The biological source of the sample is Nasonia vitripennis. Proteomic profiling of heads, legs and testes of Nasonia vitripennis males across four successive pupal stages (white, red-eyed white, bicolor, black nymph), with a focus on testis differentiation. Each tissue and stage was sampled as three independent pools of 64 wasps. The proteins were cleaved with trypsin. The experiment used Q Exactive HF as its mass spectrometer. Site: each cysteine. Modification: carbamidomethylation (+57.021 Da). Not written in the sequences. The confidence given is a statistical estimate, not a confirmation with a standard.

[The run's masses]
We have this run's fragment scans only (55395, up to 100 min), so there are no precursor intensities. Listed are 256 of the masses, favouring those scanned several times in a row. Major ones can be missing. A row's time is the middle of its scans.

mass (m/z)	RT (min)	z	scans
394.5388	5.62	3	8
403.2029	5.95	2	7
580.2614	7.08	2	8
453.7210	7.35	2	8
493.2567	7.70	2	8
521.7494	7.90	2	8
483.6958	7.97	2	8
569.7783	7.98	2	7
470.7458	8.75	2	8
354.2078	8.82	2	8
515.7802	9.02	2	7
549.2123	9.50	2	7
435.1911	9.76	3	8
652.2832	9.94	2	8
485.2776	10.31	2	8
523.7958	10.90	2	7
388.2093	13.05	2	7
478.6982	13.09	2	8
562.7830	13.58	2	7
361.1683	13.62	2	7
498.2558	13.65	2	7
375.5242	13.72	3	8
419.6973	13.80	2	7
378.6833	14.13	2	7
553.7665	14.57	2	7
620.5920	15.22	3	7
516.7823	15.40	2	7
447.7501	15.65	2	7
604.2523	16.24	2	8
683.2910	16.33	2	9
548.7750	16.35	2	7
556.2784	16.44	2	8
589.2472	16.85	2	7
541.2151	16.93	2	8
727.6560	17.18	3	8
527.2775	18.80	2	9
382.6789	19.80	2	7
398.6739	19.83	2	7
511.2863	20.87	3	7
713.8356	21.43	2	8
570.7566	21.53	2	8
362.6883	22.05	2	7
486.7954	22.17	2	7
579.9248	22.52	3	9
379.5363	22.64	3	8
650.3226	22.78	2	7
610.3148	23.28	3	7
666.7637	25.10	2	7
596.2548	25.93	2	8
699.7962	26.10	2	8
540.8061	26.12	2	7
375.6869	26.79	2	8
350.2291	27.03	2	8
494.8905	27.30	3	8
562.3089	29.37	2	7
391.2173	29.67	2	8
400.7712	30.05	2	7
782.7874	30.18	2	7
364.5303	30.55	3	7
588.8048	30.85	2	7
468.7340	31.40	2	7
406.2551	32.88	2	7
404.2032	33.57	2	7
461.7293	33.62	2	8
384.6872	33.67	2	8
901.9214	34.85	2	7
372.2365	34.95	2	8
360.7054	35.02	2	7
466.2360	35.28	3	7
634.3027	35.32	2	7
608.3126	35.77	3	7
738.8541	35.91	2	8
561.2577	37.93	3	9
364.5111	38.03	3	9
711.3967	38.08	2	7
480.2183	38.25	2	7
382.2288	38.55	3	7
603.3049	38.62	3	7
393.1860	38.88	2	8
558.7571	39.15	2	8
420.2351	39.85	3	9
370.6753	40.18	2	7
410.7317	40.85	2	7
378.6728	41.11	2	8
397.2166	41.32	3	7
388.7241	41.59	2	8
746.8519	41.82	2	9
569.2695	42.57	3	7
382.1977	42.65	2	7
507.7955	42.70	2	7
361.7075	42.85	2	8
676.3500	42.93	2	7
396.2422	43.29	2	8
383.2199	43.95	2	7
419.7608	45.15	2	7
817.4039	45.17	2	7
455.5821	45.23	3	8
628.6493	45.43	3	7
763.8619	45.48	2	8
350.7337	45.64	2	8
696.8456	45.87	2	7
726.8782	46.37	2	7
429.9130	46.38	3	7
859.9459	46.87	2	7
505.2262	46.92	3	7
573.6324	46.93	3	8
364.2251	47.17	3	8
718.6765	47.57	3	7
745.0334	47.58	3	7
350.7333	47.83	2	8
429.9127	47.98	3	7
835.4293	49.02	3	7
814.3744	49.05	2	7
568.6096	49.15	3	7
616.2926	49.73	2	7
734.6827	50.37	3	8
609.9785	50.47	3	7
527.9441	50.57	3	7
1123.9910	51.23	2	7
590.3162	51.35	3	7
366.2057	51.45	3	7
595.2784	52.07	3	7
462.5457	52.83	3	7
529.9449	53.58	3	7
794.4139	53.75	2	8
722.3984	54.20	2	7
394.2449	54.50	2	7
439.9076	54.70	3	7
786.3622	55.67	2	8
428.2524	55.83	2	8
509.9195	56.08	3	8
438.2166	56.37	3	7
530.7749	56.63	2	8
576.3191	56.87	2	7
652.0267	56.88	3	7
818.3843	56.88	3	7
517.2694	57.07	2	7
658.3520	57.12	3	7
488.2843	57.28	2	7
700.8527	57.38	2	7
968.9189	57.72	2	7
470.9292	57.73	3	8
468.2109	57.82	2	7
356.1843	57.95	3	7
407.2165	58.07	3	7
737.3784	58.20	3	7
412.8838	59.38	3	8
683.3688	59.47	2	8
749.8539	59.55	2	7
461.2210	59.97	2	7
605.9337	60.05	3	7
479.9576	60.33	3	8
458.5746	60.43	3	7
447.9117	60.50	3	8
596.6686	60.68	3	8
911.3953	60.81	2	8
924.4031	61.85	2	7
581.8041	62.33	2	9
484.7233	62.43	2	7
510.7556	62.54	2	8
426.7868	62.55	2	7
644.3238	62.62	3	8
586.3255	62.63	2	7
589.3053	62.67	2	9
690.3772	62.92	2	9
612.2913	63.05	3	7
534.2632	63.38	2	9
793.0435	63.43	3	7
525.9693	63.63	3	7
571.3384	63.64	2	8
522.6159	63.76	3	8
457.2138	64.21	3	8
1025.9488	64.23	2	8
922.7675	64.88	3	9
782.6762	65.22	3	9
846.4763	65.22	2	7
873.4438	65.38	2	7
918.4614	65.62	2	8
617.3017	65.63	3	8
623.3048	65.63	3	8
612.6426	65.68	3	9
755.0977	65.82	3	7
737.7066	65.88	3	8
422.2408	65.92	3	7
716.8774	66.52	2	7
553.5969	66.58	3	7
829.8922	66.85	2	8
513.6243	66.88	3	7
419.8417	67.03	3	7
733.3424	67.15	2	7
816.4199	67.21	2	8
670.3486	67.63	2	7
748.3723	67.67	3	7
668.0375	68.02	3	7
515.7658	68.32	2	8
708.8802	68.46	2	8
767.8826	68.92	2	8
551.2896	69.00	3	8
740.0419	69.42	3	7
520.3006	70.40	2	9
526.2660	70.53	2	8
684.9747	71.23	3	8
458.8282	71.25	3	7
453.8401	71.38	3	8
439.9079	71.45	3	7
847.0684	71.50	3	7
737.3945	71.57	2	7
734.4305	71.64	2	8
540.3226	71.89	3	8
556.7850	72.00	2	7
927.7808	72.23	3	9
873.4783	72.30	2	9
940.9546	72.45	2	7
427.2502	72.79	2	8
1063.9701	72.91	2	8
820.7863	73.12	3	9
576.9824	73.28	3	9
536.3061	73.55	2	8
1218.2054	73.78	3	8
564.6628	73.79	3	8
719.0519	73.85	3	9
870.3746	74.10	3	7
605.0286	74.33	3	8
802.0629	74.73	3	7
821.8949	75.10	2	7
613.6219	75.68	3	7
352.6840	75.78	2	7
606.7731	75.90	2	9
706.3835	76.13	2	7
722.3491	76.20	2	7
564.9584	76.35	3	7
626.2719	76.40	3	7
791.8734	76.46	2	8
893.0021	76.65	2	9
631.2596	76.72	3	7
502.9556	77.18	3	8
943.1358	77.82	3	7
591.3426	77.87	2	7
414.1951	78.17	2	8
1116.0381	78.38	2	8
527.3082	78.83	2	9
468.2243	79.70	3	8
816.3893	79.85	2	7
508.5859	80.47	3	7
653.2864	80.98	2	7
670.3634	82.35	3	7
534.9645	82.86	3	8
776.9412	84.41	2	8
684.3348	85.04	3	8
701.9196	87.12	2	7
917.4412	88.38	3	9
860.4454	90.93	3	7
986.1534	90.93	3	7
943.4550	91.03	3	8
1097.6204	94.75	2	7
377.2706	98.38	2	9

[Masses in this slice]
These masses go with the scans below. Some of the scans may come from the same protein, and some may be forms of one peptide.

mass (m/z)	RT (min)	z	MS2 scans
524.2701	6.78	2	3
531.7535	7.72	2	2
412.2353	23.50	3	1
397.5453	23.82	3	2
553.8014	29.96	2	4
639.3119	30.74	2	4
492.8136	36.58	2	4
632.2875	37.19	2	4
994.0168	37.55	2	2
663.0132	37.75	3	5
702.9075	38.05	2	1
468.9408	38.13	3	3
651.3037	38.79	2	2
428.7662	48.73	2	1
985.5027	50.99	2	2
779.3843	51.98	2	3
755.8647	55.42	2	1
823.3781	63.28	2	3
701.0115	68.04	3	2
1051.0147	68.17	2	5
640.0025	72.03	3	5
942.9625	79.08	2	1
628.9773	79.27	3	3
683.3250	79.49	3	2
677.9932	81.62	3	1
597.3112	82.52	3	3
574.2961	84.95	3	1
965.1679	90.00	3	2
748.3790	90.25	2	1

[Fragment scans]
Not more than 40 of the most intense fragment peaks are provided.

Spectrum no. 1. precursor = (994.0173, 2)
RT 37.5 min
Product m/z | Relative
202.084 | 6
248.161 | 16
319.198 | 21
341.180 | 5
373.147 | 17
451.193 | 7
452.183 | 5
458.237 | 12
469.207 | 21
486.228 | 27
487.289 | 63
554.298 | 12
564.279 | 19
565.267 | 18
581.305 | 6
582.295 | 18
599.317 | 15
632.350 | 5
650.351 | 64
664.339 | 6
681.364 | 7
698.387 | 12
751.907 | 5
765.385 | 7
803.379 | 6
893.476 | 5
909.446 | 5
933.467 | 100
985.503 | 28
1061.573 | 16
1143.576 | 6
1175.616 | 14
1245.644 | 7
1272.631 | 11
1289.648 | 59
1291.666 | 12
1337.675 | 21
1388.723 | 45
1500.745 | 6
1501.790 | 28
Assigned peaks: y2 at 248.161; y3 at 319.198; y5 at 487.289; y6 at 650.351; y7 at 765.385; y9 at 933.467; y10 at 1061.573; y11 at 1175.616; y12 at 1289.648; y13 at 1388.723; y14 at 1501.790; y17(2+) at 893.476; b2 at 202.084; b4 at 373.147; b5 at 486.228; b6 at 599.317; b7 at 698.387; b13 at 1337.675; b14 at 1500.745; y6-H2O at 632.350; y9-H2O(2+) at 458.237; y12-NH3 at 1272.631; b5-NH3 at 469.207; b6-H2O at 581.305; b6-NH3 at 582.295; b7-NH3 at 681.364; b9-NH3 at 909.446; parent-NH3(2+) at 985.503; PAAT internal at 341.180
Proposed peptides:
  SNGNLLVNNKPADYPAATK - 99%
Source protein: Apolipophorins (100120378, A0A7M7G5E8)

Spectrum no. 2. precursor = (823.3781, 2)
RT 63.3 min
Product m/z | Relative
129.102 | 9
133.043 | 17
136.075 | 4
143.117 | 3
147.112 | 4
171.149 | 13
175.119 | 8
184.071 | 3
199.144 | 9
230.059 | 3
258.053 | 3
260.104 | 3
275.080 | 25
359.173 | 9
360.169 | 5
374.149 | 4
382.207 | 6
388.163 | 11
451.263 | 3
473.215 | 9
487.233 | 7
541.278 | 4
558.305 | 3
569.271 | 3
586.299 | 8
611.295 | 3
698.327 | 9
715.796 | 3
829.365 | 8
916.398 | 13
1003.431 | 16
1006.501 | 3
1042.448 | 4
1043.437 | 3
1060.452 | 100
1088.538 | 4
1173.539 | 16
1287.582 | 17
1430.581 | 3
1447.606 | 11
Assigned peaks: y1 at 175.119; y3 at 451.263; y4 at 611.295; y5 at 698.327; y6 at 829.365; y7 at 916.398; y8 at 1003.431; y9 at 1060.452; y10 at 1173.539; y11 at 1287.582; y12 at 1447.606; b2 at 199.144; b3 at 359.173; b4 at 473.215; b5 at 586.299; y9-H2O at 1042.448; y12-NH3 at 1430.581; y12-NH3(2+) at 715.796; b5-NH3 at 569.271; a2 at 171.149; a5 at 558.305; VC internal at 260.104; CN internal at 275.080; VCN internal at 374.149; CNI internal at 388.163; VCNI internal at 487.233; imm(C(cam)) at 133.043; imm(Y) at 136.075
Proposed peptides:
  VVCNIGSSMSCYLR - 99%
Source protein: Apolipophorins (100120378, A0A7M7G5E8)

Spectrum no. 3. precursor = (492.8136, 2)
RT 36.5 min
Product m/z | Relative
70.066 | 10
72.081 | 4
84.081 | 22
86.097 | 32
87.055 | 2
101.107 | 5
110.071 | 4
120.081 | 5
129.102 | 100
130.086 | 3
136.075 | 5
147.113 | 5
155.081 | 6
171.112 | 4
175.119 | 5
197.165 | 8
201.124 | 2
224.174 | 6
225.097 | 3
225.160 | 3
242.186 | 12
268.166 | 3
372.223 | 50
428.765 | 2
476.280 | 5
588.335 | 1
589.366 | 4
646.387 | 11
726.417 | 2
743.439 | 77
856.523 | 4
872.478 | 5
Assigned peaks: y1 at 175.119; y4 at 476.280; y5 at 589.366; y6 at 646.387; y7 at 743.439; y7(2+) at 372.223; y8 at 856.523; y8(2+) at 428.765; b2 at 242.186; y7-NH3 at 726.417; b2-H2O at 224.174; b2-NH3 at 225.160; a1 at 101.107; PG internal at 155.081; GL internal at 171.112; LS internal at 201.124; LPG internal at 268.166; imm(P) at 70.066; imm(K-NH3) at 84.081; imm(L/I) at 86.097
Proposed peptides:
  KLPGLSTIR - 99%
Source protein: Apolipophorins (100120378, A0A7M7G5E8)

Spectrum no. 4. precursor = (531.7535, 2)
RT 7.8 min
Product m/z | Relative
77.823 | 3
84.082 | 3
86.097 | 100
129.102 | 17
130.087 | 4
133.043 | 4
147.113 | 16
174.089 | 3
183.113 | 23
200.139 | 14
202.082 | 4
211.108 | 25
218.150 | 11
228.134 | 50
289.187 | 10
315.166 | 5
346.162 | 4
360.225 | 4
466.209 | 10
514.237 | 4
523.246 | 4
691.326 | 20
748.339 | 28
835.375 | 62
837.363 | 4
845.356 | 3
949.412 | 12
Assigned peaks: y1 at 147.113; y2 at 218.150; y3 at 289.187; y4 at 360.225; y7 at 691.326; y7(2+) at 346.162; y8 at 748.339; y9 at 835.375; y10 at 949.412; b2 at 228.134; b3 at 315.166; b9 at 845.356; y1-H2O at 129.102; y1-NH3 at 130.087; y10-H2O(2+) at 466.209; b2-NH3 at 211.108; a2 at 200.139; parent-NH3(2+) at 523.246; NS-CO internal at 174.089; NS internal at 202.082; imm(K-NH3) at 84.082; imm(L/I) at 86.097; imm(C(cam)) at 133.043
Proposed peptides:
  LNSGCGNAAAK - 99%
Source protein: Apolipophorins (100120378, A0A7M7G5E8)

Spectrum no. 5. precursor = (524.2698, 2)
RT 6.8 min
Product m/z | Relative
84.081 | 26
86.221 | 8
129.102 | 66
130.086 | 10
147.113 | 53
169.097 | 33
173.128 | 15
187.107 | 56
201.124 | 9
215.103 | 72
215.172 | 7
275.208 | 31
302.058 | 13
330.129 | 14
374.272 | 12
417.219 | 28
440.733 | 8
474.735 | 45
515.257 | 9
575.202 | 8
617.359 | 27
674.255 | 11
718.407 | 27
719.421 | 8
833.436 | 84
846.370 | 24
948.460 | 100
Assigned peaks: y1 at 147.113; y2 at 275.208; y3 at 374.272; y5 at 617.359; y6 at 718.407; y7 at 833.436; y7(2+) at 417.219; y8 at 948.460; y8(2+) at 474.735; b2 at 215.103; b3 at 330.129; b6 at 674.255; y1-H2O at 129.102; y1-NH3 at 130.086; a2 at 187.107; parent-H2O(2+) at 515.257; imm(K-NH3) at 84.081
Proposed peptides:
  VDDTNEVKK - 99%
Source protein: Apolipophorins (100120378, A0A7M7G5E8)

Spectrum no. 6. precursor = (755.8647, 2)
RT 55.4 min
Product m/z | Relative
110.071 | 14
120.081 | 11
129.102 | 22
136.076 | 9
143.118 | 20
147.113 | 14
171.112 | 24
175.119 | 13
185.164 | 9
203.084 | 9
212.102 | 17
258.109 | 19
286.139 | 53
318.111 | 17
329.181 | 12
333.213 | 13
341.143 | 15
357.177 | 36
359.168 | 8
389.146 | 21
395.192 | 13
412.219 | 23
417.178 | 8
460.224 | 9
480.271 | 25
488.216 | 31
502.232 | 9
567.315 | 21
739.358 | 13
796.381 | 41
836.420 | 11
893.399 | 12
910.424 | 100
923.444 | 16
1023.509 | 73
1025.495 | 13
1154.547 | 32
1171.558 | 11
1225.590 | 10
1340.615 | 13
Assigned peaks: y1 at 147.113; y3 at 333.213; y5 at 567.315; y7 at 739.358; y8 at 796.381; y9 at 910.424; y10 at 1023.509; y11 at 1154.547; y12 at 1225.590; y13 at 1340.615; b2 at 171.112; b3 at 286.139; b4 at 357.177; b5 at 488.216; y1-H2O at 129.102; y9-NH3 at 893.399; a2 at 143.118; a4 at 329.181; a5 at 460.224; AM internal at 203.084; ADA internal at 258.109; DAM internal at 318.111; ADAM internal at 389.146; imm(F) at 120.081
Proposed peptides:
  VADAMINGGDSFSVK - 99%
Source protein: Apolipophorins (100120378, A0A7M7G5E8)

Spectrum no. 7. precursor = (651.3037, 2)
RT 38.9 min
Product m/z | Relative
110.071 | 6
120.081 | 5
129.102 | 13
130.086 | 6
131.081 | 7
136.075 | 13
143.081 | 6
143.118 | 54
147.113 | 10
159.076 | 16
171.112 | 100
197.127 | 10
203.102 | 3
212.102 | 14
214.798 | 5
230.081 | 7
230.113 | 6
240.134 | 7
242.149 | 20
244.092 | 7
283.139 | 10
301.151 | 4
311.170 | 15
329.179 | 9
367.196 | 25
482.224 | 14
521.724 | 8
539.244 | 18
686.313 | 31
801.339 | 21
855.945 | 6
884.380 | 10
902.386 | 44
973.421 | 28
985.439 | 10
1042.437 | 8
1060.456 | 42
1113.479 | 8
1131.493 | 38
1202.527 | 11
Assigned peaks: y1 at 147.113; y3 at 367.196; y4 at 482.224; y5 at 539.244; y6 at 686.313; y7 at 801.339; y8 at 902.386; y9 at 973.421; y10 at 1060.456; y11 at 1131.493; y12 at 1202.527; b2 at 171.112; b3 at 242.149; b4 at 329.179; y1-H2O at 129.102; y1-NH3 at 130.086; y8-H2O at 884.380; y10-H2O at 1042.437; y10-H2O(2+) at 521.724; y11-H2O at 1113.479; b4-H2O at 311.170; a2 at 143.118; AS-CO internal at 131.081; AA internal at 143.081; AS internal at 159.076; AAS-H2O internal at 212.102; AAS internal at 230.113; AASA internal at 301.151; imm(F) at 120.081; imm(Y) at 136.075
Proposed peptides:
  VAASATDFGN(deam)GYK - 99%
Source protein: Apolipophorins (100120378, A0A7M7G5E8)

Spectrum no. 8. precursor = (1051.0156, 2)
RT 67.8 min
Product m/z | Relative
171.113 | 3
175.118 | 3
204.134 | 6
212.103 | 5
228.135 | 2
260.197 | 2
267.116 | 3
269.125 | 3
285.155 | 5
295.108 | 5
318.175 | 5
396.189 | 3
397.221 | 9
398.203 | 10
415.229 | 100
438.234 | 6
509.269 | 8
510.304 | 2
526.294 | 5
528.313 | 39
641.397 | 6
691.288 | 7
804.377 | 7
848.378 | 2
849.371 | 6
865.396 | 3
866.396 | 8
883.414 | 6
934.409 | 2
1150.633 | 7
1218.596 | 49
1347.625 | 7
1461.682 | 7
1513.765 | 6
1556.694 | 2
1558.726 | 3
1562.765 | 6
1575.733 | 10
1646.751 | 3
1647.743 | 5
Assigned peaks: y2 at 204.134; y3 at 318.175; y4 at 415.229; y5 at 528.313; y6 at 641.397; y11 at 1218.596; y12 at 1347.625; y13 at 1461.682; y14 at 1575.733; y15 at 1646.751; b2 at 171.113; b6 at 526.294; b9 at 883.414; y4-H2O at 397.221; y4-NH3 at 398.203; y14-NH3 at 1558.726; b5-NH3 at 438.234; b6-NH3 at 509.269; b9-NH3 at 866.396; b15-NH3 at 1556.694; PN internal at 212.103; PNG internal at 269.125; LGN internal at 285.155; PSDDYI internal at 691.288; y15 M+1 at 1647.743
Proposed peptides:
  GLLGNANNEPSDDYILPNGK - 99%
Source protein: Apolipophorins (100120378, A0A7M7G5E8)

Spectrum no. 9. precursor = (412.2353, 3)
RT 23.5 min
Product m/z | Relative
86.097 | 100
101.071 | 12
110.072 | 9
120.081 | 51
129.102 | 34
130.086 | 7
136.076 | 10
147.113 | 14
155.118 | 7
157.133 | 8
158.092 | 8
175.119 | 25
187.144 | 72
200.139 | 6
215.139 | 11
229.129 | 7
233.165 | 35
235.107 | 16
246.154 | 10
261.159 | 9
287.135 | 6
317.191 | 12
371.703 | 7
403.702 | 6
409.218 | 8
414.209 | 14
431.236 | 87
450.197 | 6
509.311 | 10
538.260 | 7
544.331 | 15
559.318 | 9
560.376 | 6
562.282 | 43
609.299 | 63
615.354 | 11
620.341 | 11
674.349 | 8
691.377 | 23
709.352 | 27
Assigned peaks: y1 at 175.119; y2 at 246.154; y3 at 317.191; y4 at 431.236; y6 at 615.354; b5 at 620.341; b6 at 691.377; y1-NH3 at 158.092; y2-NH3 at 229.129; y4-NH3 at 414.209; b6-NH3 at 674.349; SQA internal at 287.135; YSQA internal at 450.197; imm(L/I) at 86.097; imm(Q) at 101.071; imm(Y) at 136.076
Proposed peptides:
  KIYSQAINAAR - 99%
Source protein: Apolipophorins (100120378, A0A7M7G5E8)

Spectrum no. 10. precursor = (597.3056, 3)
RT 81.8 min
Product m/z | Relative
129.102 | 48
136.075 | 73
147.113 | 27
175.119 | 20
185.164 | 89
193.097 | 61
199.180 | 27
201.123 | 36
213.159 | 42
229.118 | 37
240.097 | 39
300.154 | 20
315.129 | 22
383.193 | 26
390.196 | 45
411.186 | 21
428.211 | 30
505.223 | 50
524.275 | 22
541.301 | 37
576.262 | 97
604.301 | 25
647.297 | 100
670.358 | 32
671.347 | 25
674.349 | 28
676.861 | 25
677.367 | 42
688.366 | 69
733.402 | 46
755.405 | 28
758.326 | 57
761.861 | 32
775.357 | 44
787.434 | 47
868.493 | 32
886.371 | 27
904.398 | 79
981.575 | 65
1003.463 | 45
Assigned peaks: y1 at 147.113; y3 at 390.196; y4 at 505.223; y5 at 576.262; y6 at 647.297; y7 at 775.357; y8 at 904.398; y9 at 1003.463; b3 at 315.129; b4 at 428.211; b5 at 541.301; b6 at 688.366; b7 at 787.434; y1-H2O at 129.102; y7-NH3 at 758.326; b4-NH3 at 411.186; b5-NH3 at 524.275; b6-H2O at 670.358; b6-NH3 at 671.347; b8-H2O at 868.493; DI-CO internal at 201.123; DI internal at 229.118; ADI internal at 300.154
Proposed peptides:
  QADIIFVVEQAADNEK - 99%
Source protein: Apolipophorins (100120378, A0A7M7G5E8)

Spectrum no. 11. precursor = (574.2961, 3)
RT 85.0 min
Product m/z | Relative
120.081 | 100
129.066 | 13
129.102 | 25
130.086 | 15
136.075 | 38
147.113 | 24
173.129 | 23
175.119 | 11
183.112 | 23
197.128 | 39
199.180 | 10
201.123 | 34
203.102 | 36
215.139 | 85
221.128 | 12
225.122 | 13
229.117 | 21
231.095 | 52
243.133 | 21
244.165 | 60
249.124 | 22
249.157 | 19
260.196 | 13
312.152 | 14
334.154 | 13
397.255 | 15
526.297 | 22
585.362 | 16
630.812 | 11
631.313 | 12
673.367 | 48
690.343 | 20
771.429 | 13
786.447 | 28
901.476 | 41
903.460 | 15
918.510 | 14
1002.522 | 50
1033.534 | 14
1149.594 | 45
Assigned peaks: y1 at 147.113; y2 at 260.196; y3 at 397.255; y4 at 526.297; y5 at 673.367; y6 at 786.447; y7 at 901.476; y8 at 1002.522; y9 at 1149.594; y11(2+) at 690.343; b2 at 243.133; y1-H2O at 129.102; y1-NH3 at 130.086; y10-H2O(2+) at 630.812; y10-NH3(2+) at 631.313; b2-H2O at 225.122; a2 at 215.139; VT-CO internal at 173.129; VT-H2O internal at 183.112; VT internal at 201.123; TE-CO internal at 203.102; FT-CO internal at 221.128; DL internal at 229.117; TE internal at 231.095; FT internal at 249.124; imm(F) at 120.081
Proposed peptides:
  EIVTEFTDLFEHLK - 99%
Source protein: Apolipophorins (100120378, A0A7M7G5E8)

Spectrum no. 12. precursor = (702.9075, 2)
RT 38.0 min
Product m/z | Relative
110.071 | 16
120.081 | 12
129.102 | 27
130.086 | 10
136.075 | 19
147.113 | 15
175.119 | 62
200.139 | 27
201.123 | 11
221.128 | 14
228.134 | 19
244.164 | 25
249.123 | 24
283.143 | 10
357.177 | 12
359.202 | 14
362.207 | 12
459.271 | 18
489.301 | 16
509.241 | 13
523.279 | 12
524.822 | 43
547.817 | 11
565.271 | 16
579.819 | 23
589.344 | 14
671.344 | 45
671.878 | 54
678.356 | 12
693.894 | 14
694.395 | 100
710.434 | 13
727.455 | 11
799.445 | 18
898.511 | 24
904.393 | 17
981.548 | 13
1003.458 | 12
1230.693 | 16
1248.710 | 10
Assigned peaks: y1 at 175.119; y6 at 727.455; y8(2+) at 489.301; y9(2+) at 524.822; y10(2+) at 589.344; b2 at 228.134; b3 at 357.177; b5 at 565.271; b6 at 678.356; b11 at 1230.693; y6-NH3 at 710.434; a2 at 200.139; parent-H2O(2+) at 693.894; parent-NH3(2+) at 694.395; LS internal at 201.123; imm(H) at 110.071
Proposed peptides:
  NIEAHLSVPLRR - 99%
Source protein: Apolipophorins (100120378, A0A7M7G5E8)
Probably co-isolated: TFIM(ox)VKPDGVQR (2+), giving b2 at 249.123; b3 at 362.207; y4 at 459.271; b4 at 509.241; y6 at 671.344; y7 at 799.445; y8 at 898.511

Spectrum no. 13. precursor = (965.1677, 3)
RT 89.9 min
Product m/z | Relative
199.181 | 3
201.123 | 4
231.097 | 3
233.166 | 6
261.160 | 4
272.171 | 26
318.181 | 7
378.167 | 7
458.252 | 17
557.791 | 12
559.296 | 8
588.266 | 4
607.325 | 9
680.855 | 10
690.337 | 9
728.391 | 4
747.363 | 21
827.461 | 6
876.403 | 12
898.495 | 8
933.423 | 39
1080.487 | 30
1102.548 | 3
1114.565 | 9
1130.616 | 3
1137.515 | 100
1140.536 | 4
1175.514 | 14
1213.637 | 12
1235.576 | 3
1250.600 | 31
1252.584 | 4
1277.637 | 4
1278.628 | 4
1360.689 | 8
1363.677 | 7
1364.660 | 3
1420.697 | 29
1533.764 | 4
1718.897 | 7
Assigned peaks: y2 at 272.171; y3 at 458.252; y4 at 559.296; y5 at 690.337; y6 at 747.363; y7 at 876.403; y8 at 933.423; y9 at 1080.487; y10 at 1137.515; y11 at 1250.600; y12 at 1363.677; y13 at 1420.697; y14 at 1533.764; b2 at 231.097; b6 at 728.391; b8 at 898.495; b10 at 1114.565; b10(2+) at 557.791; b11 at 1213.637; b11(2+) at 607.325; b12 at 1360.689; b12(2+) at 680.855; FI-CO internal at 233.166; FI internal at 261.160; FIG internal at 318.181
Proposed peptides:
  TELKQQGITDVFIGLIGFGEGMTWPR - 99%
Source protein: Apolipophorins (100120378, A0A7M7G5E8)

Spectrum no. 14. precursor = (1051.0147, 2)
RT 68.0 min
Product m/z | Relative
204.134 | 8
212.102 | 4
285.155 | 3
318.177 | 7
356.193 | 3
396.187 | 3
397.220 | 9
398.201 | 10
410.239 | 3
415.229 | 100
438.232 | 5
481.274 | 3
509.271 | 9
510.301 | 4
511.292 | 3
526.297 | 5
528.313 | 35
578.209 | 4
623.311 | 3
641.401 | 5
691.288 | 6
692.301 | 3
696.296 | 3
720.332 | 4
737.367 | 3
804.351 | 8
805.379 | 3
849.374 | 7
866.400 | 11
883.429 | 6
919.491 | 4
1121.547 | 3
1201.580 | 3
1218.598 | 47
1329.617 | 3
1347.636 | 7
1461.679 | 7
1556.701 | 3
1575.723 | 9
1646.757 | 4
Same precursor as scan 8 and at about the same time. The peaks in common include that scan's y4, y5, y6, y11, y12, y13, y14 and y15.
Assigned peaks: y2 at 204.134; y3 at 318.177; y4 at 415.229; y5 at 528.313; y6 at 641.401; y8 at 919.491; y10 at 1121.547; y11 at 1218.598; y12 at 1347.636; y13 at 1461.679; y14 at 1575.723; y15 at 1646.757; b6 at 526.297; b9 at 883.429; y4-H2O at 397.220; y4-NH3 at 398.201; y11-NH3 at 1201.580; y12-H2O at 1329.617; b5-NH3 at 438.232; b6-NH3 at 509.271; b7-NH3 at 623.311; b9-NH3 at 866.400; PN internal at 212.102; LGN internal at 285.155; LGNA internal at 356.193; PSDDY internal at 578.209; PSDDYI internal at 691.288
Proposed peptides:
  GLLGNANNEPSDDYILPNGK - 99%
Source protein: Apolipophorins (100120378, A0A7M7G5E8)

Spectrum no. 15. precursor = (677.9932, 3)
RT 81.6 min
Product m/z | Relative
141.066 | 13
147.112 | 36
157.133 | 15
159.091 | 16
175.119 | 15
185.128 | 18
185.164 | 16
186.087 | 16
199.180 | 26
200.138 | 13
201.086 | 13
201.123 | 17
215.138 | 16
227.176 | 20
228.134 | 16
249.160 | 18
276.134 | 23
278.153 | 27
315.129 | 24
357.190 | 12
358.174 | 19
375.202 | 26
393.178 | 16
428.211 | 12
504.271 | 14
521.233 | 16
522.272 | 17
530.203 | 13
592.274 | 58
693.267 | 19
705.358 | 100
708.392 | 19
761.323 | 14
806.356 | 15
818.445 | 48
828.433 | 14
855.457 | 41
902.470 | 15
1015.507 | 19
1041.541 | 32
Assigned peaks: y1 at 147.112; y2 at 278.153; y3 at 393.178; y4 at 521.233; y5 at 592.274; y6 at 705.358; y7 at 818.445; b2 at 276.134; b3 at 375.202; b4 at 522.272; b3-H2O at 357.190; b3-NH3 at 358.174; LA-CO internal at 157.133; LA internal at 185.128; IL-CO internal at 199.180; IL internal at 227.176; AQD internal at 315.129; LAQD internal at 428.211; PGTCN internal at 530.203; PGTCNY internal at 693.267
Proposed peptides:
  QFVFPGTCNYILAQDMK - 99%
Source protein: Apolipophorins (100120378, A0A7M7G5E8)

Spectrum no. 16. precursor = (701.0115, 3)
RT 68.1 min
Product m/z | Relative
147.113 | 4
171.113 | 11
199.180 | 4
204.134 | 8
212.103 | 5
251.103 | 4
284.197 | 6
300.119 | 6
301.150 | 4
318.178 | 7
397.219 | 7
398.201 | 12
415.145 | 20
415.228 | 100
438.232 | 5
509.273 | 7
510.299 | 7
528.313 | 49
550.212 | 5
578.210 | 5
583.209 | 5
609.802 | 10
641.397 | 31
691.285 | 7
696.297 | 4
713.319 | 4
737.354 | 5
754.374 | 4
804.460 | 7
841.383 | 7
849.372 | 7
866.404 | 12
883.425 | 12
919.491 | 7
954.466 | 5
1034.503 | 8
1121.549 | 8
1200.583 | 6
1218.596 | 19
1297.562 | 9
Same neutral mass as scan 14, at another charge and at about the same time. Recurring here: scan 14's y2, y3, y4, y5, y6, y8, y10 and y11.
Assigned peaks: y1 at 147.113; y2 at 204.134; y3 at 318.178; y4 at 415.228; y5 at 528.313; y6 at 641.397; y7 at 804.460; y8 at 919.491; y9 at 1034.503; y10 at 1121.549; y11 at 1218.596; y11(2+) at 609.802; b2 at 171.113; b3 at 284.197; b9 at 883.425; b13 at 1297.562; y3-NH3 at 301.150; y4-H2O at 397.219; y4-NH3 at 398.201; y11-H2O at 1200.583; b5-NH3 at 438.232; b6-NH3 at 509.273; b8-NH3 at 737.354; b9-NH3 at 866.404; PN internal at 212.103; PSD internal at 300.119; PSDD internal at 415.145; PSDDY internal at 578.210
Proposed peptides:
  GLLGNANNEPSDDYILPNGK - 99%
Source protein: Apolipophorins (100120378, A0A7M7G5E8)

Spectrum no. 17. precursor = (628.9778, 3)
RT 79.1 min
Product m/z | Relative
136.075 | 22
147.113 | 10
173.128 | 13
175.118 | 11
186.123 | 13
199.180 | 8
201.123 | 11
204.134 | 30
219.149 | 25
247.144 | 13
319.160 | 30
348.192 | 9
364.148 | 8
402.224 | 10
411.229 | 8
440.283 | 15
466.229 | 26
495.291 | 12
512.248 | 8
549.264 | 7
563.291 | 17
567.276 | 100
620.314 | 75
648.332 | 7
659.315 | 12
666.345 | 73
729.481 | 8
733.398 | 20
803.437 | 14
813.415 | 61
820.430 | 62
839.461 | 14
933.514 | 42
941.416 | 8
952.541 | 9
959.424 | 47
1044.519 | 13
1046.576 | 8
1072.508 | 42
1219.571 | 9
Assigned peaks: y1 at 147.113; y2 at 204.134; y3 at 319.160; y4 at 466.229; y5 at 567.276; y6 at 666.345; y7 at 813.415; b4 at 512.248; b5 at 659.315; b9 at 959.424; b10 at 1072.508; b11 at 1219.571; y2-H2O at 186.123; y5-H2O at 549.264; y6-H2O at 648.332; b9-H2O at 941.416; a10 at 1044.519; VT-CO internal at 173.128; VT internal at 201.123; FV-CO internal at 219.149; FV internal at 247.144; FVT internal at 348.192; TFD internal at 364.148; imm(Y) at 136.075
Proposed peptides:
  KYGYFADGGLFVTFDGK - 99%
Source protein: Apolipophorins (100120378, A0A7M7G5E8)

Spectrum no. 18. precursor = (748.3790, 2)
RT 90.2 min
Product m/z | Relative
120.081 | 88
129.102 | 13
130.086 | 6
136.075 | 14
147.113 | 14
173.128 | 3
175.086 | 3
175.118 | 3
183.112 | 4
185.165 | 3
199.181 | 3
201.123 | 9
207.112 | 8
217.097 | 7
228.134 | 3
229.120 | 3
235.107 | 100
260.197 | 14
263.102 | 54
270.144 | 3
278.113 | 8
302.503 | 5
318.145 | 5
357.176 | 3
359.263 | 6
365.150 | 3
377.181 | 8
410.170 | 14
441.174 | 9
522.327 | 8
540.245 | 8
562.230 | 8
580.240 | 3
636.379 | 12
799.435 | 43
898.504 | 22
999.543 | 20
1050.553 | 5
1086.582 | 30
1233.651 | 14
Assigned peaks: y1 at 147.113; y2 at 260.197; y3 at 359.263; y4 at 522.327; y5 at 636.379; y6 at 799.435; y7 at 898.504; y8 at 999.543; y9 at 1086.582; y10 at 1233.651; b2 at 263.102; b3 at 410.170; y1-H2O at 129.102; y1-NH3 at 130.086; b5-H2O at 580.240; a2 at 235.107; TV-CO internal at 173.128; TV-H2O internal at 183.112; TV internal at 201.123; YN internal at 278.113; VYN internal at 377.181; YNY internal at 441.174; VYNY internal at 540.245; imm(F) at 120.081; imm(Y) at 136.075
Proposed peptides:
  DFFSTVYNYVLK - 99%
Source protein: Apolipophorins (100120378, A0A7M7G5E8)

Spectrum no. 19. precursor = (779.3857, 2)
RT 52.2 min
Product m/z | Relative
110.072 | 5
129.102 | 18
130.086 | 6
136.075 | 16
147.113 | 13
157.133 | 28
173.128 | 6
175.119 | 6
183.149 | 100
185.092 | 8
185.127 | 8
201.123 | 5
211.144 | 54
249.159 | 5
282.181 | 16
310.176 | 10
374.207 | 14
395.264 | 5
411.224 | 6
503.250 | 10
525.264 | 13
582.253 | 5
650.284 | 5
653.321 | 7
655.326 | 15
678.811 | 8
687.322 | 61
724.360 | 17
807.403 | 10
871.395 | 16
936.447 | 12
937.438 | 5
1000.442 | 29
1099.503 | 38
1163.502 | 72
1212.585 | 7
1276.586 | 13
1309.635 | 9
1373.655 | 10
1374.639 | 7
Assigned peaks: y1 at 147.113; y2 at 310.176; y3 at 411.224; y4 at 525.264; y5 at 653.321; y6 at 724.360; y7 at 871.395; y8 at 1000.442; y9 at 1163.502; y9(2+) at 582.253; y10 at 1276.586; y11(2+) at 687.322; b2 at 185.127; b3 at 282.181; b4 at 395.264; y1-H2O at 129.102; y1-NH3 at 130.086; y7-CH4SO at 807.403; y8-CH4SO at 936.447; y9-CH4SO at 1099.503; y10-CH4SO at 1212.585; y11-CH4SO at 1309.635; y11-CH4SO(2+) at 655.326; y11-NH3(2+) at 678.811; a2 at 157.133; LP-CO internal at 183.149; LP internal at 211.144; PIY internal at 374.207; PIYE internal at 503.250; PIYEM(ox) internal at 650.284; imm(Y) at 136.075
Proposed peptides:
  ALPIYEM(ox)AQNTYK - 99%
Source protein: Apolipophorins (100120378, A0A7M7G5E8)

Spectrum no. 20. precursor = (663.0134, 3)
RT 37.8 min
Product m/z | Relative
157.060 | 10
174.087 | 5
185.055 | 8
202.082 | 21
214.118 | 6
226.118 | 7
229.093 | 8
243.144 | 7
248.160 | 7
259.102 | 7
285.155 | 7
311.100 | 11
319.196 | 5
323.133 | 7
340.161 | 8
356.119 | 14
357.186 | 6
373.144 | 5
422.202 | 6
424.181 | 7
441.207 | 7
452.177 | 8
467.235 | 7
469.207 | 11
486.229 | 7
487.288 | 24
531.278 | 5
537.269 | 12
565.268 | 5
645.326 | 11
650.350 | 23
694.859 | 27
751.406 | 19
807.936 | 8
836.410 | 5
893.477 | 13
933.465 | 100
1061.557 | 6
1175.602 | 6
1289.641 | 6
Same neutral mass as scan 1, at another charge and at about the same time. Shared peaks include that scan's y3, y5, y6, y9, y10, y11, y12 and y17(2+).
Assigned peaks: y2 at 248.160; y3 at 319.196; y5 at 487.288; y6 at 650.350; y8 at 836.410; y9 at 933.465; y9(2+) at 467.235; y10 at 1061.557; y10(2+) at 531.278; y11 at 1175.602; y12 at 1289.641; y12(2+) at 645.326; y13(2+) at 694.859; y14(2+) at 751.406; y15(2+) at 807.936; y17(2+) at 893.477; b2 at 202.082; b3 at 259.102; b4 at 373.144; b5 at 486.229; b2-NH3 at 185.055; b4-NH3 at 356.119; b5-NH3 at 469.207; a2 at 174.087; VN internal at 214.118; NN internal at 229.093; NK internal at 243.144; GNL internal at 285.155; NNK internal at 357.186
Proposed peptides:
  SNGNLLVNNKPADYPAATK - 99%
Source protein: Apolipophorins (100120378, A0A7M7G5E8)

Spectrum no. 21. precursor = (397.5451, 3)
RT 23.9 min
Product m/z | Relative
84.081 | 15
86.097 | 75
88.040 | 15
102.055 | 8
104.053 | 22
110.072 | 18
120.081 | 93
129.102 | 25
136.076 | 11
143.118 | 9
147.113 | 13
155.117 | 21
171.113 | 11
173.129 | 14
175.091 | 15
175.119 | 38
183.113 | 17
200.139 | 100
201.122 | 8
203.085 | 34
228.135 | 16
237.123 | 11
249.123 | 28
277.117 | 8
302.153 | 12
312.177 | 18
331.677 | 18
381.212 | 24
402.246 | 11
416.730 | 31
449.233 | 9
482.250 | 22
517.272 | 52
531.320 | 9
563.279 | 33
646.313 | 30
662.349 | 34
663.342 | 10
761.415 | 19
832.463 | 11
Assigned peaks: y1 at 175.119; y2 at 312.177; y3 at 449.233; y4 at 563.279; y5 at 662.349; y5(2+) at 331.677; y6 at 761.415; y6(2+) at 381.212; y7(2+) at 416.730; y8(2+) at 482.250; b2 at 228.135; a2 at 200.139; AV-CO internal at 143.118; AV internal at 171.113; MA-CO internal at 175.091; MA internal at 203.085; MAV internal at 302.153; imm(L/I) at 86.097; imm(M) at 104.053; imm(H) at 110.072
Proposed peptides:
  NIMAVVNHHR - 99%
Source protein: Apolipophorins (100120378, A0A7M7G5E8)

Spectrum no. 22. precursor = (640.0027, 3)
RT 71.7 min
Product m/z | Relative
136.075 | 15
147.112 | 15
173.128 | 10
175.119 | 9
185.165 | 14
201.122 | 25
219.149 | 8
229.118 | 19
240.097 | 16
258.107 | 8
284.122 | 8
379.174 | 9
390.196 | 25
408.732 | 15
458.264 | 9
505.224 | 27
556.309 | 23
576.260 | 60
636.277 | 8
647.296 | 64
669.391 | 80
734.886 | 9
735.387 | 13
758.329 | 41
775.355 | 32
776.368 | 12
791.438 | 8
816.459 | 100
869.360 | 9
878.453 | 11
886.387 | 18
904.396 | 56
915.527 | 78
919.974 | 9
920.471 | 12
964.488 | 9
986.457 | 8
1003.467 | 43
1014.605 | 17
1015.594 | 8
Compared with scan 10, this peptide measures about 128.09 Da heavier. The peaks in common include scan 10's y1, y3, y4, y5, y6, y7, y8 and y9. Moved by the same mass: scan 10's b4 to 556.309 (b5 here), b5 to 669.391 (b6 here), b6 to 816.459 (b7 here), b7 to 915.527 (b8 here).
Assigned peaks: y1 at 147.112; y3 at 390.196; y4 at 505.224; y5 at 576.260; y6 at 647.296; y7 at 775.355; y8 at 904.396; y9 at 1003.467; b5 at 556.309; b6 at 669.391; b7 at 816.459; b7(2+) at 408.732; b8 at 915.527; b8(2+) at 458.264; y7-NH3 at 758.329; y7-H2O(2+) at 379.174; y8-H2O at 886.387; DI-CO internal at 201.122; DI internal at 229.118; EQ-H2O internal at 240.097; EQ internal at 258.107
Proposed peptides:
  KQADIIFVVEQAADNEK - 99%
Source protein: Apolipophorins (100120378, A0A7M7G5E8)

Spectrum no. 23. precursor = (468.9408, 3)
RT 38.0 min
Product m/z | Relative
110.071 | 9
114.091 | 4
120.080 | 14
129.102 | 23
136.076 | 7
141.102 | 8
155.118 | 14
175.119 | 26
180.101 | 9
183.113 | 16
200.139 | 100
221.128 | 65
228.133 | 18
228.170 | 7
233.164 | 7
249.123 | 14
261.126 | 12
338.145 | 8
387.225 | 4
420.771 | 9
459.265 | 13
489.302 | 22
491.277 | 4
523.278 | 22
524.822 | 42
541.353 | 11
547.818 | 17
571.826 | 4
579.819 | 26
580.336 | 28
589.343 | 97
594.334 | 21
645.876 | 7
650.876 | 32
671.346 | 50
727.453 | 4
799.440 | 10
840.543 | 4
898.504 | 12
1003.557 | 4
The same neutral mass as scan 12, at another charge and at about the same time. The peaks in common include that scan's b2, y1, y6, y8(2+), y9(2+) and y10(2+).
Assigned peaks: y1 at 175.119; y4 at 541.353; y6 at 727.453; y7 at 840.543; y7(2+) at 420.771; y8(2+) at 489.302; y9(2+) at 524.822; y10(2+) at 589.343; y11(2+) at 645.876; b2 at 228.133; y10-H2O(2+) at 580.336; a2 at 200.139; EAH internal at 338.145; imm(H) at 110.071
Proposed peptides:
  NIEAHLSVPLRR - 99%
Source protein: Apolipophorins (100120378, A0A7M7G5E8)
Probably co-isolated: TFIM(ox)VKPDGVQR (3+), giving b2 at 249.123; y4 at 459.265; y6 at 671.346; y7 at 799.440; y8 at 898.504

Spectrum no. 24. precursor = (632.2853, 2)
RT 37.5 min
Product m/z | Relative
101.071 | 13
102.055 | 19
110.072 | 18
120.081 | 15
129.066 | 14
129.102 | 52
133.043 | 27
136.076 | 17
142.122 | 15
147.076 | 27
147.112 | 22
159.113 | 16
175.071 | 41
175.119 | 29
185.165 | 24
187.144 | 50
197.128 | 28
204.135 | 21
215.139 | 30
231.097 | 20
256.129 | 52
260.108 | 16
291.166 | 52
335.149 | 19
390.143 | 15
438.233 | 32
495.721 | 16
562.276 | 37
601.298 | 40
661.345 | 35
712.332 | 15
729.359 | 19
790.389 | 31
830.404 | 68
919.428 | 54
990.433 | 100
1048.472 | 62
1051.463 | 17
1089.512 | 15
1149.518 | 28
Assigned peaks: y1 at 147.112; y2 at 204.135; y3 at 291.166; y4 at 438.233; y5 at 601.298; y6 at 729.359; y7 at 830.404; y8 at 990.433; y8(2+) at 495.721; y9 at 1089.512; b2 at 175.071; y1-H2O at 129.102; y6-NH3 at 712.332; b3-H2O at 256.129; a2 at 147.076; VC internal at 260.108; CTQ internal at 390.143; imm(Q) at 101.071; imm(F) at 120.081; imm(C(cam)) at 133.043; imm(Y) at 136.076
Proposed peptides:
  SSVCTQYFSGK - 99%
Source protein: Apolipophorins (100120378, A0A7M7G5E8)
Probably co-isolated: ITEEEVNICR (2+), giving y1 at 175.119; b2 at 215.139; y2 at 335.149; y4 at 562.276; y5 at 661.345; y6 at 790.389; y7 at 919.428; y8 at 1048.472; y9 at 1149.518

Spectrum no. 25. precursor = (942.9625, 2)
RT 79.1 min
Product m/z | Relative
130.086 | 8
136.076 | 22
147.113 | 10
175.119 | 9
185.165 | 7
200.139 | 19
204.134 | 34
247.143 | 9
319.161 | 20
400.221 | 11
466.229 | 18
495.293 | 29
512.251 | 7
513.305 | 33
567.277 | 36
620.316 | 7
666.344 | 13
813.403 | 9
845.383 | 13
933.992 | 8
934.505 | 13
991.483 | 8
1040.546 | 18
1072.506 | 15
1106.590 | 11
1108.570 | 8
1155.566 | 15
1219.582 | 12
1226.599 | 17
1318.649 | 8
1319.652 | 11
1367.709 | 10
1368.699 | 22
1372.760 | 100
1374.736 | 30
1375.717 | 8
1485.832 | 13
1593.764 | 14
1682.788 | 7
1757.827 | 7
The same neutral mass as scan 17, in a different charge state and at about the same time. The peaks in common include that scan's b11, y1, y2, y3, y4, y5, y6 and y7.
Assigned peaks: y1 at 147.113; y2 at 204.134; y3 at 319.161; y4 at 466.229; y5 at 567.277; y6 at 666.344; y7 at 813.403; y10 at 1040.546; y11 at 1155.566; y12 at 1226.599; y15 at 1593.764; b4 at 512.251; b7 at 845.383; b10 at 1072.506; b11 at 1219.582; b12 at 1318.649; y1-NH3 at 130.086; FV internal at 247.143; imm(Y) at 136.076; b12 M+1 at 1319.652
Proposed peptides:
  KYGYFADGGLFVTFDGK - 99%
Source protein: Apolipophorins (100120378, A0A7M7G5E8)

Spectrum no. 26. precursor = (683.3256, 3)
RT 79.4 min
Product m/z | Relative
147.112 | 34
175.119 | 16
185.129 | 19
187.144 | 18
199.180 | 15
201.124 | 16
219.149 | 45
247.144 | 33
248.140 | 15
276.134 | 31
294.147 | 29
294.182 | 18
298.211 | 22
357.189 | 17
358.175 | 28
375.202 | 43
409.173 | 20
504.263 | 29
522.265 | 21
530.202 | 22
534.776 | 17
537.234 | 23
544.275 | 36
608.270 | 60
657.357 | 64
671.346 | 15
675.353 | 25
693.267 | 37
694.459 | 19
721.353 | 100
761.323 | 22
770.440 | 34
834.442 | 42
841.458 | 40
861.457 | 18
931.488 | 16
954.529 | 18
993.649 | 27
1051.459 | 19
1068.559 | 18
Relative to scan 15, the neutral mass is about 16.00 Da heavier. The peaks in common include that scan's b2, b3, b4 and y1. Moved by the same mass: scan 15's y2 to 294.147, y3 to 409.173, y4 to 537.234, y5 to 608.270, y6 to 721.353.
Assigned peaks: y1 at 147.112; y2 at 294.147; y3 at 409.173; y4 at 537.234; y5 at 608.270; y6 at 721.353; y7 at 834.442; b2 at 276.134; b3 at 375.202; b4 at 522.265; b9 at 1051.459; y5-CH4SO at 544.275; y6-CH4SO at 657.357; y7-CH4SO at 770.440; b3-H2O at 357.189; b3-NH3 at 358.175; b4-H2O at 504.263; a2 at 248.140; LA internal at 185.129; FV-CO internal at 219.149; FV internal at 247.144; ILA internal at 298.211; PGTCN internal at 530.202; PGTCNY internal at 693.267
Proposed peptides:
  QFVFPGTCNYILAQDM(ox)K - 99%
Source protein: Apolipophorins (100120378, A0A7M7G5E8)

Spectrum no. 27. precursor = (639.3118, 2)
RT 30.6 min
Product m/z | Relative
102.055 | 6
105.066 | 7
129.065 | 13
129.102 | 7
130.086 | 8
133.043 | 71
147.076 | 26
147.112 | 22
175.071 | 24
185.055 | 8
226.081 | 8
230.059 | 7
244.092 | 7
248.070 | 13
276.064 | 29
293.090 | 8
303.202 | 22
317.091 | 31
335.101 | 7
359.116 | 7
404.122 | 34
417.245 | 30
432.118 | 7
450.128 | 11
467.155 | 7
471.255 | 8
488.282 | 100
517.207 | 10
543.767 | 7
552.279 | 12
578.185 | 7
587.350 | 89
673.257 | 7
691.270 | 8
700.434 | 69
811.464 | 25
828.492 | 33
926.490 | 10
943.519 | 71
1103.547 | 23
Assigned peaks: y1 at 147.112; y3 at 303.202; y4 at 417.245; y5 at 488.282; y6 at 587.350; y7 at 700.434; y8 at 828.492; y9 at 943.519; y10 at 1103.547; y10(2+) at 552.279; b2 at 175.071; b3 at 335.101; b4 at 450.128; b5 at 578.185; b6 at 691.270; y1-H2O at 129.102; y1-NH3 at 130.086; y5-NH3 at 471.255; y8-NH3 at 811.464; y9-NH3 at 926.490; y10-NH3(2+) at 543.767; b3-H2O at 317.091; b4-H2O at 432.118; b6-H2O at 673.257; a2 at 147.076; SC-H2O internal at 230.059; DQ internal at 244.092; SC internal at 248.070; CD internal at 276.064; CDQ internal at 404.122; CDQL internal at 517.207; imm(C(cam)) at 133.043
Proposed peptides:
  SSCDQLVANGVK - 99%
Source protein: Apolipophorins (100120378, A0A7M7G5E8)

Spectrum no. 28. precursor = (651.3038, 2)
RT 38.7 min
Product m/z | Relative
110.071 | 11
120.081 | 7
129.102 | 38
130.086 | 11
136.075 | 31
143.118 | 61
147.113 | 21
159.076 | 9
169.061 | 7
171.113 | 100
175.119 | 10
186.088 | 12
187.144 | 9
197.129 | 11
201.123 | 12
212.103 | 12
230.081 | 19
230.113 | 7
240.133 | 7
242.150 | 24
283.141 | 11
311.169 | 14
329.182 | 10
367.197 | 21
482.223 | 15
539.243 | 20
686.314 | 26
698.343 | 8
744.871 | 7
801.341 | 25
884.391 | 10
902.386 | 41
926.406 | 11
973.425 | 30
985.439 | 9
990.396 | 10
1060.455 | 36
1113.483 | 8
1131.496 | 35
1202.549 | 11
The same precursor as scan 7 and at about the same time. Shared peaks include that scan's y4, y5, y6, y7, y8, y9, y10 and y11.
Assigned peaks: y1 at 147.113; y3 at 367.197; y4 at 482.223; y5 at 539.243; y6 at 686.314; y7 at 801.341; y8 at 902.386; y9 at 973.425; y10 at 1060.455; y11 at 1131.496; b2 at 171.113; b3 at 242.150; b4 at 329.182; y1-H2O at 129.102; y1-NH3 at 130.086; y11-H2O at 1113.483; b4-H2O at 311.169; a2 at 143.118; AS internal at 159.076; AAS-H2O internal at 212.103; AAS internal at 230.113; imm(F) at 120.081; imm(Y) at 136.075
Proposed peptides:
  VAASATDFGN(deam)GYK - 99%
Source protein: Apolipophorins (100120378, A0A7M7G5E8)

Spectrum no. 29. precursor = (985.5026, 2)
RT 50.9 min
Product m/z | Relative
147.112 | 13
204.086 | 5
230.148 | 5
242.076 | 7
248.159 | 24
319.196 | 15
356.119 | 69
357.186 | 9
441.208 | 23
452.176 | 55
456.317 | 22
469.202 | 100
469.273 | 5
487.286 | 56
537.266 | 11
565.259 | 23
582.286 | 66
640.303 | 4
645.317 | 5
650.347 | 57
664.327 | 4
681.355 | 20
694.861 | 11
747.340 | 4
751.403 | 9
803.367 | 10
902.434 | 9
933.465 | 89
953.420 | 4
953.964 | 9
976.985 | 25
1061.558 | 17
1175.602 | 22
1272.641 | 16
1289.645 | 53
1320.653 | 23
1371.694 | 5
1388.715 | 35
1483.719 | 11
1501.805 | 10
Against scan 20, the neutral mass is about 17.03 Da lighter. The peaks in common include scan 20's y5, y6, y9, y10, y11, y12, y13(2+) and y14(2+). Shifted by that mass: scan 20's b3 to 242.076, b4 to 356.119, b5 to 469.202.
Assigned peaks: y1 at 147.112; y2 at 248.159; y3 at 319.196; y5 at 487.286; y6 at 650.347; y9 at 933.465; y10 at 1061.558; y11 at 1175.602; y12 at 1289.645; y13 at 1388.715; y13(2+) at 694.861; y14 at 1501.805; y14(2+) at 751.403; b3 at 242.076; b4 at 356.119; b5 at 469.202; b6 at 582.286; b7 at 681.355; b13 at 1320.653; b14 at 1483.719; y2-H2O at 230.148; y5-H2O at 469.273; y13-NH3 at 1371.694; b5-NH3 at 452.176; b6-NH3 at 565.259; b7-NH3 at 664.327; a5 at 441.208; parent-NH3(2+) at 976.985; NNK internal at 357.186
Proposed peptides:
  SN(-nh3)GNLLVNNKPADYPAATK - 60%
  SNGN(-nh3)LLVNNKPADYPAATK - 15%
The peaks do not settle the modification site.
Source protein: Apolipophorins (100120378, A0A7M7G5E8), if the peptide is right

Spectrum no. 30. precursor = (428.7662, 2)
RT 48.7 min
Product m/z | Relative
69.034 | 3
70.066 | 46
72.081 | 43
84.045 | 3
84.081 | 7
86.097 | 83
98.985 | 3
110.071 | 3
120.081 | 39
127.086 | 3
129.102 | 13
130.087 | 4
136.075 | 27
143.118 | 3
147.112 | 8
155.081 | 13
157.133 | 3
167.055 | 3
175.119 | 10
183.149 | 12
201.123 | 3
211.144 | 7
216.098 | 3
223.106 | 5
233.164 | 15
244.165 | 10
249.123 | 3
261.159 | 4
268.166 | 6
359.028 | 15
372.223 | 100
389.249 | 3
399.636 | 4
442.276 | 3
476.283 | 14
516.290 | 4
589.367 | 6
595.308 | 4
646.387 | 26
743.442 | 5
Compared with scan 3, the neutral mass is about 128.09 Da lighter. The peaks in common include that scan's y1, y4, y5, y6, y7 and y7(2+).
Assigned peaks: y1 at 175.119; y3 at 389.249; y4 at 476.283; y5 at 589.367; y6 at 646.387; y7 at 743.442; y7(2+) at 372.223; b2 at 211.144; b3 at 268.166; a2 at 183.149; PG-CO internal at 127.086; PG internal at 155.081; LS internal at 201.123; imm(P) at 70.066; imm(L/I) at 86.097
Proposed peptides:
  LPGLSTIR - 99%
Source protein: Apolipophorins (100120378, A0A7M7G5E8)

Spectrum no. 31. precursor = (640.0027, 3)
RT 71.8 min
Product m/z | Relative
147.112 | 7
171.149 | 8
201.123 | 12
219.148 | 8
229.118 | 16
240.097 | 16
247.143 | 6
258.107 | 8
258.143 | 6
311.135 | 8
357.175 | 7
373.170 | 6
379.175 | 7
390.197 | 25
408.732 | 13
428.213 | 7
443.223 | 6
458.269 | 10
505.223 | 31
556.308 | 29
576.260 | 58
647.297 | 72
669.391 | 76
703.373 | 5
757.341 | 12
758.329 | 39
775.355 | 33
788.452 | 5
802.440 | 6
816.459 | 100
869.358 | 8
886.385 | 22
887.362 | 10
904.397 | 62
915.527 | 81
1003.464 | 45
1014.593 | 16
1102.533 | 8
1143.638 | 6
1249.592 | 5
Same precursor as scan 22 and at about the same time. The peaks in common include that scan's y1, y3, y4, y5, y6, y7, y8 and y9.
Assigned peaks: y1 at 147.112; y3 at 390.197; y4 at 505.223; y5 at 576.260; y6 at 647.297; y7 at 775.355; y8 at 904.397; y9 at 1003.464; y10 at 1102.533; y11 at 1249.592; b4 at 443.223; b5 at 556.308; b6 at 669.391; b7 at 816.459; b7(2+) at 408.732; b8 at 915.527; b8(2+) at 458.269; b9 at 1014.593; b10 at 1143.638; y2-H2O at 258.143; y3-NH3 at 373.170; y7-H2O at 757.341; y7-NH3 at 758.329; y7-H2O(2+) at 379.175; y8-H2O at 886.385; DI-CO internal at 201.123; FV-CO internal at 219.148; DI internal at 229.118; EQ-H2O internal at 240.097; FV internal at 247.143; EQ internal at 258.107; VEQ internal at 357.175; QADI internal at 428.213
Proposed peptides:
  KQADIIFVVEQAADNEK - 99%
Source protein: Apolipophorins (100120378, A0A7M7G5E8)

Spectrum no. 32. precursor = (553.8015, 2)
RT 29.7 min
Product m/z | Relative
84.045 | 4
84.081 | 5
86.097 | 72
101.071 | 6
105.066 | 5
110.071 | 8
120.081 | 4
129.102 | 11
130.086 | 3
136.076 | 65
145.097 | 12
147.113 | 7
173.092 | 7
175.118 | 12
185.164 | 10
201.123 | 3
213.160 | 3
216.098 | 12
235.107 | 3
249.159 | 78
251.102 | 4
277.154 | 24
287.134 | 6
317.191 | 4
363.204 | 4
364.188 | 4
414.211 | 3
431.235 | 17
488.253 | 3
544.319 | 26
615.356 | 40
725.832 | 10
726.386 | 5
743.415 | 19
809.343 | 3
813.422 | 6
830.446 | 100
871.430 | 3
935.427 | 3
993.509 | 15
Compared with scan 9, this peptide measures about 128.10 Da lighter. Recurring here: scan 9's y1, y3, y4 and y6.
Assigned peaks: y1 at 175.118; y3 at 317.191; y4 at 431.235; y5 at 544.319; y6 at 615.356; y7 at 743.415; y8 at 830.446; y9 at 993.509; b2 at 277.154; b3 at 364.188; y4-NH3 at 414.211; y7-NH3 at 726.386; y8-NH3 at 813.422; y9-H2O(2+) at 488.253; a2 at 249.159; SQ internal at 216.098; YS internal at 251.102; SQA internal at 287.134; imm(Q-NH3) at 84.045; imm(L/I) at 86.097; imm(Q) at 101.071; imm(Y) at 136.076
Proposed peptides:
  IYSQAINAAR - 99%
Source protein: Apolipophorins (100120378, A0A7M7G5E8)

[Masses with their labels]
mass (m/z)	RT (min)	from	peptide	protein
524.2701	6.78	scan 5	VDDTNEVKK	Apolipophorins (A0A7M7G5E8)
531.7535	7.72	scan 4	LNSGCGNAAAK	Apolipophorins (A0A7M7G5E8)
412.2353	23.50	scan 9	KIYSQAINAAR	Apolipophorins (A0A7M7G5E8)
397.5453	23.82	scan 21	NIMAVVNHHR	Apolipophorins (A0A7M7G5E8)
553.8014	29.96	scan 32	IYSQAINAAR	Apolipophorins (A0A7M7G5E8)
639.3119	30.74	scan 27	SSCDQLVANGVK	Apolipophorins (A0A7M7G5E8)
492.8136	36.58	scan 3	KLPGLSTIR	Apolipophorins (A0A7M7G5E8)
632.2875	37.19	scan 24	SSVCTQYFSGK	Apolipophorins (A0A7M7G5E8)
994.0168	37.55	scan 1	SNGNLLVNNKPADYPAATK	Apolipophorins (A0A7M7G5E8)
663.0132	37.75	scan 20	SNGNLLVNNKPADYPAATK	Apolipophorins (A0A7M7G5E8)
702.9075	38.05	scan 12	NIEAHLSVPLRR	Apolipophorins (A0A7M7G5E8)
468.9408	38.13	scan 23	NIEAHLSVPLRR	Apolipophorins (A0A7M7G5E8)
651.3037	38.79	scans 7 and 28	VAASATDFGN(deam)GYK	Apolipophorins (A0A7M7G5E8)
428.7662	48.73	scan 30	LPGLSTIR	Apolipophorins (A0A7M7G5E8)
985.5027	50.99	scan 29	SN(-nh3)GNLLVNNKPADYPAATK (uncertain)	Apolipophorins (A0A7M7G5E8), if the peptide is right
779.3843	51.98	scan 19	ALPIYEM(ox)AQNTYK	Apolipophorins (A0A7M7G5E8)
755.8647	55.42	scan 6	VADAMINGGDSFSVK	Apolipophorins (A0A7M7G5E8)
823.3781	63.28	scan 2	VVCNIGSSMSCYLR	Apolipophorins (A0A7M7G5E8)
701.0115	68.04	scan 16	GLLGNANNEPSDDYILPNGK	Apolipophorins (A0A7M7G5E8)
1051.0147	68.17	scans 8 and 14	GLLGNANNEPSDDYILPNGK	Apolipophorins (A0A7M7G5E8)
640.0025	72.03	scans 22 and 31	KQADIIFVVEQAADNEK	Apolipophorins (A0A7M7G5E8)
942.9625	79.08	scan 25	KYGYFADGGLFVTFDGK	Apolipophorins (A0A7M7G5E8)
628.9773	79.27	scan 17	KYGYFADGGLFVTFDGK	Apolipophorins (A0A7M7G5E8)
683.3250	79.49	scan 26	QFVFPGTCNYILAQDM(ox)K	Apolipophorins (A0A7M7G5E8)
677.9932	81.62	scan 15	QFVFPGTCNYILAQDMK	Apolipophorins (A0A7M7G5E8)
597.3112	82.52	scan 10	QADIIFVVEQAADNEK	Apolipophorins (A0A7M7G5E8)
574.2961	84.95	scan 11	EIVTEFTDLFEHLK	Apolipophorins (A0A7M7G5E8)
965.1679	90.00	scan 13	TELKQQGITDVFIGLIGFGEGMTWPR	Apolipophorins (A0A7M7G5E8)
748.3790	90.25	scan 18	DFFSTVYNYVLK	Apolipophorins (A0A7M7G5E8)

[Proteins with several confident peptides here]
- Scans 1, 2, 3, 4, 5, 6, 7, 8, 9, 10, 11, 12, 13, 14, 15, 16, 17, 18, 19, 20, 21, 22, 23, 24, 25, 26, 27, 28, 30, 31 and 32: 23 peptides of Apolipophorins (100120378, A0A7M7G5E8). These scans cover residues 2445-2454, 2474-2487, 2653-2665, 2698-2709, 2716-2734, 2766-2774, 2811-2844, 2875-2905, 2914-2927, 2938-2981, 2988-2998, 3015-3026, 3058-3072, 3076-3092 and 3107-3132 of its 3385 residues. Scan 29 may belong here too.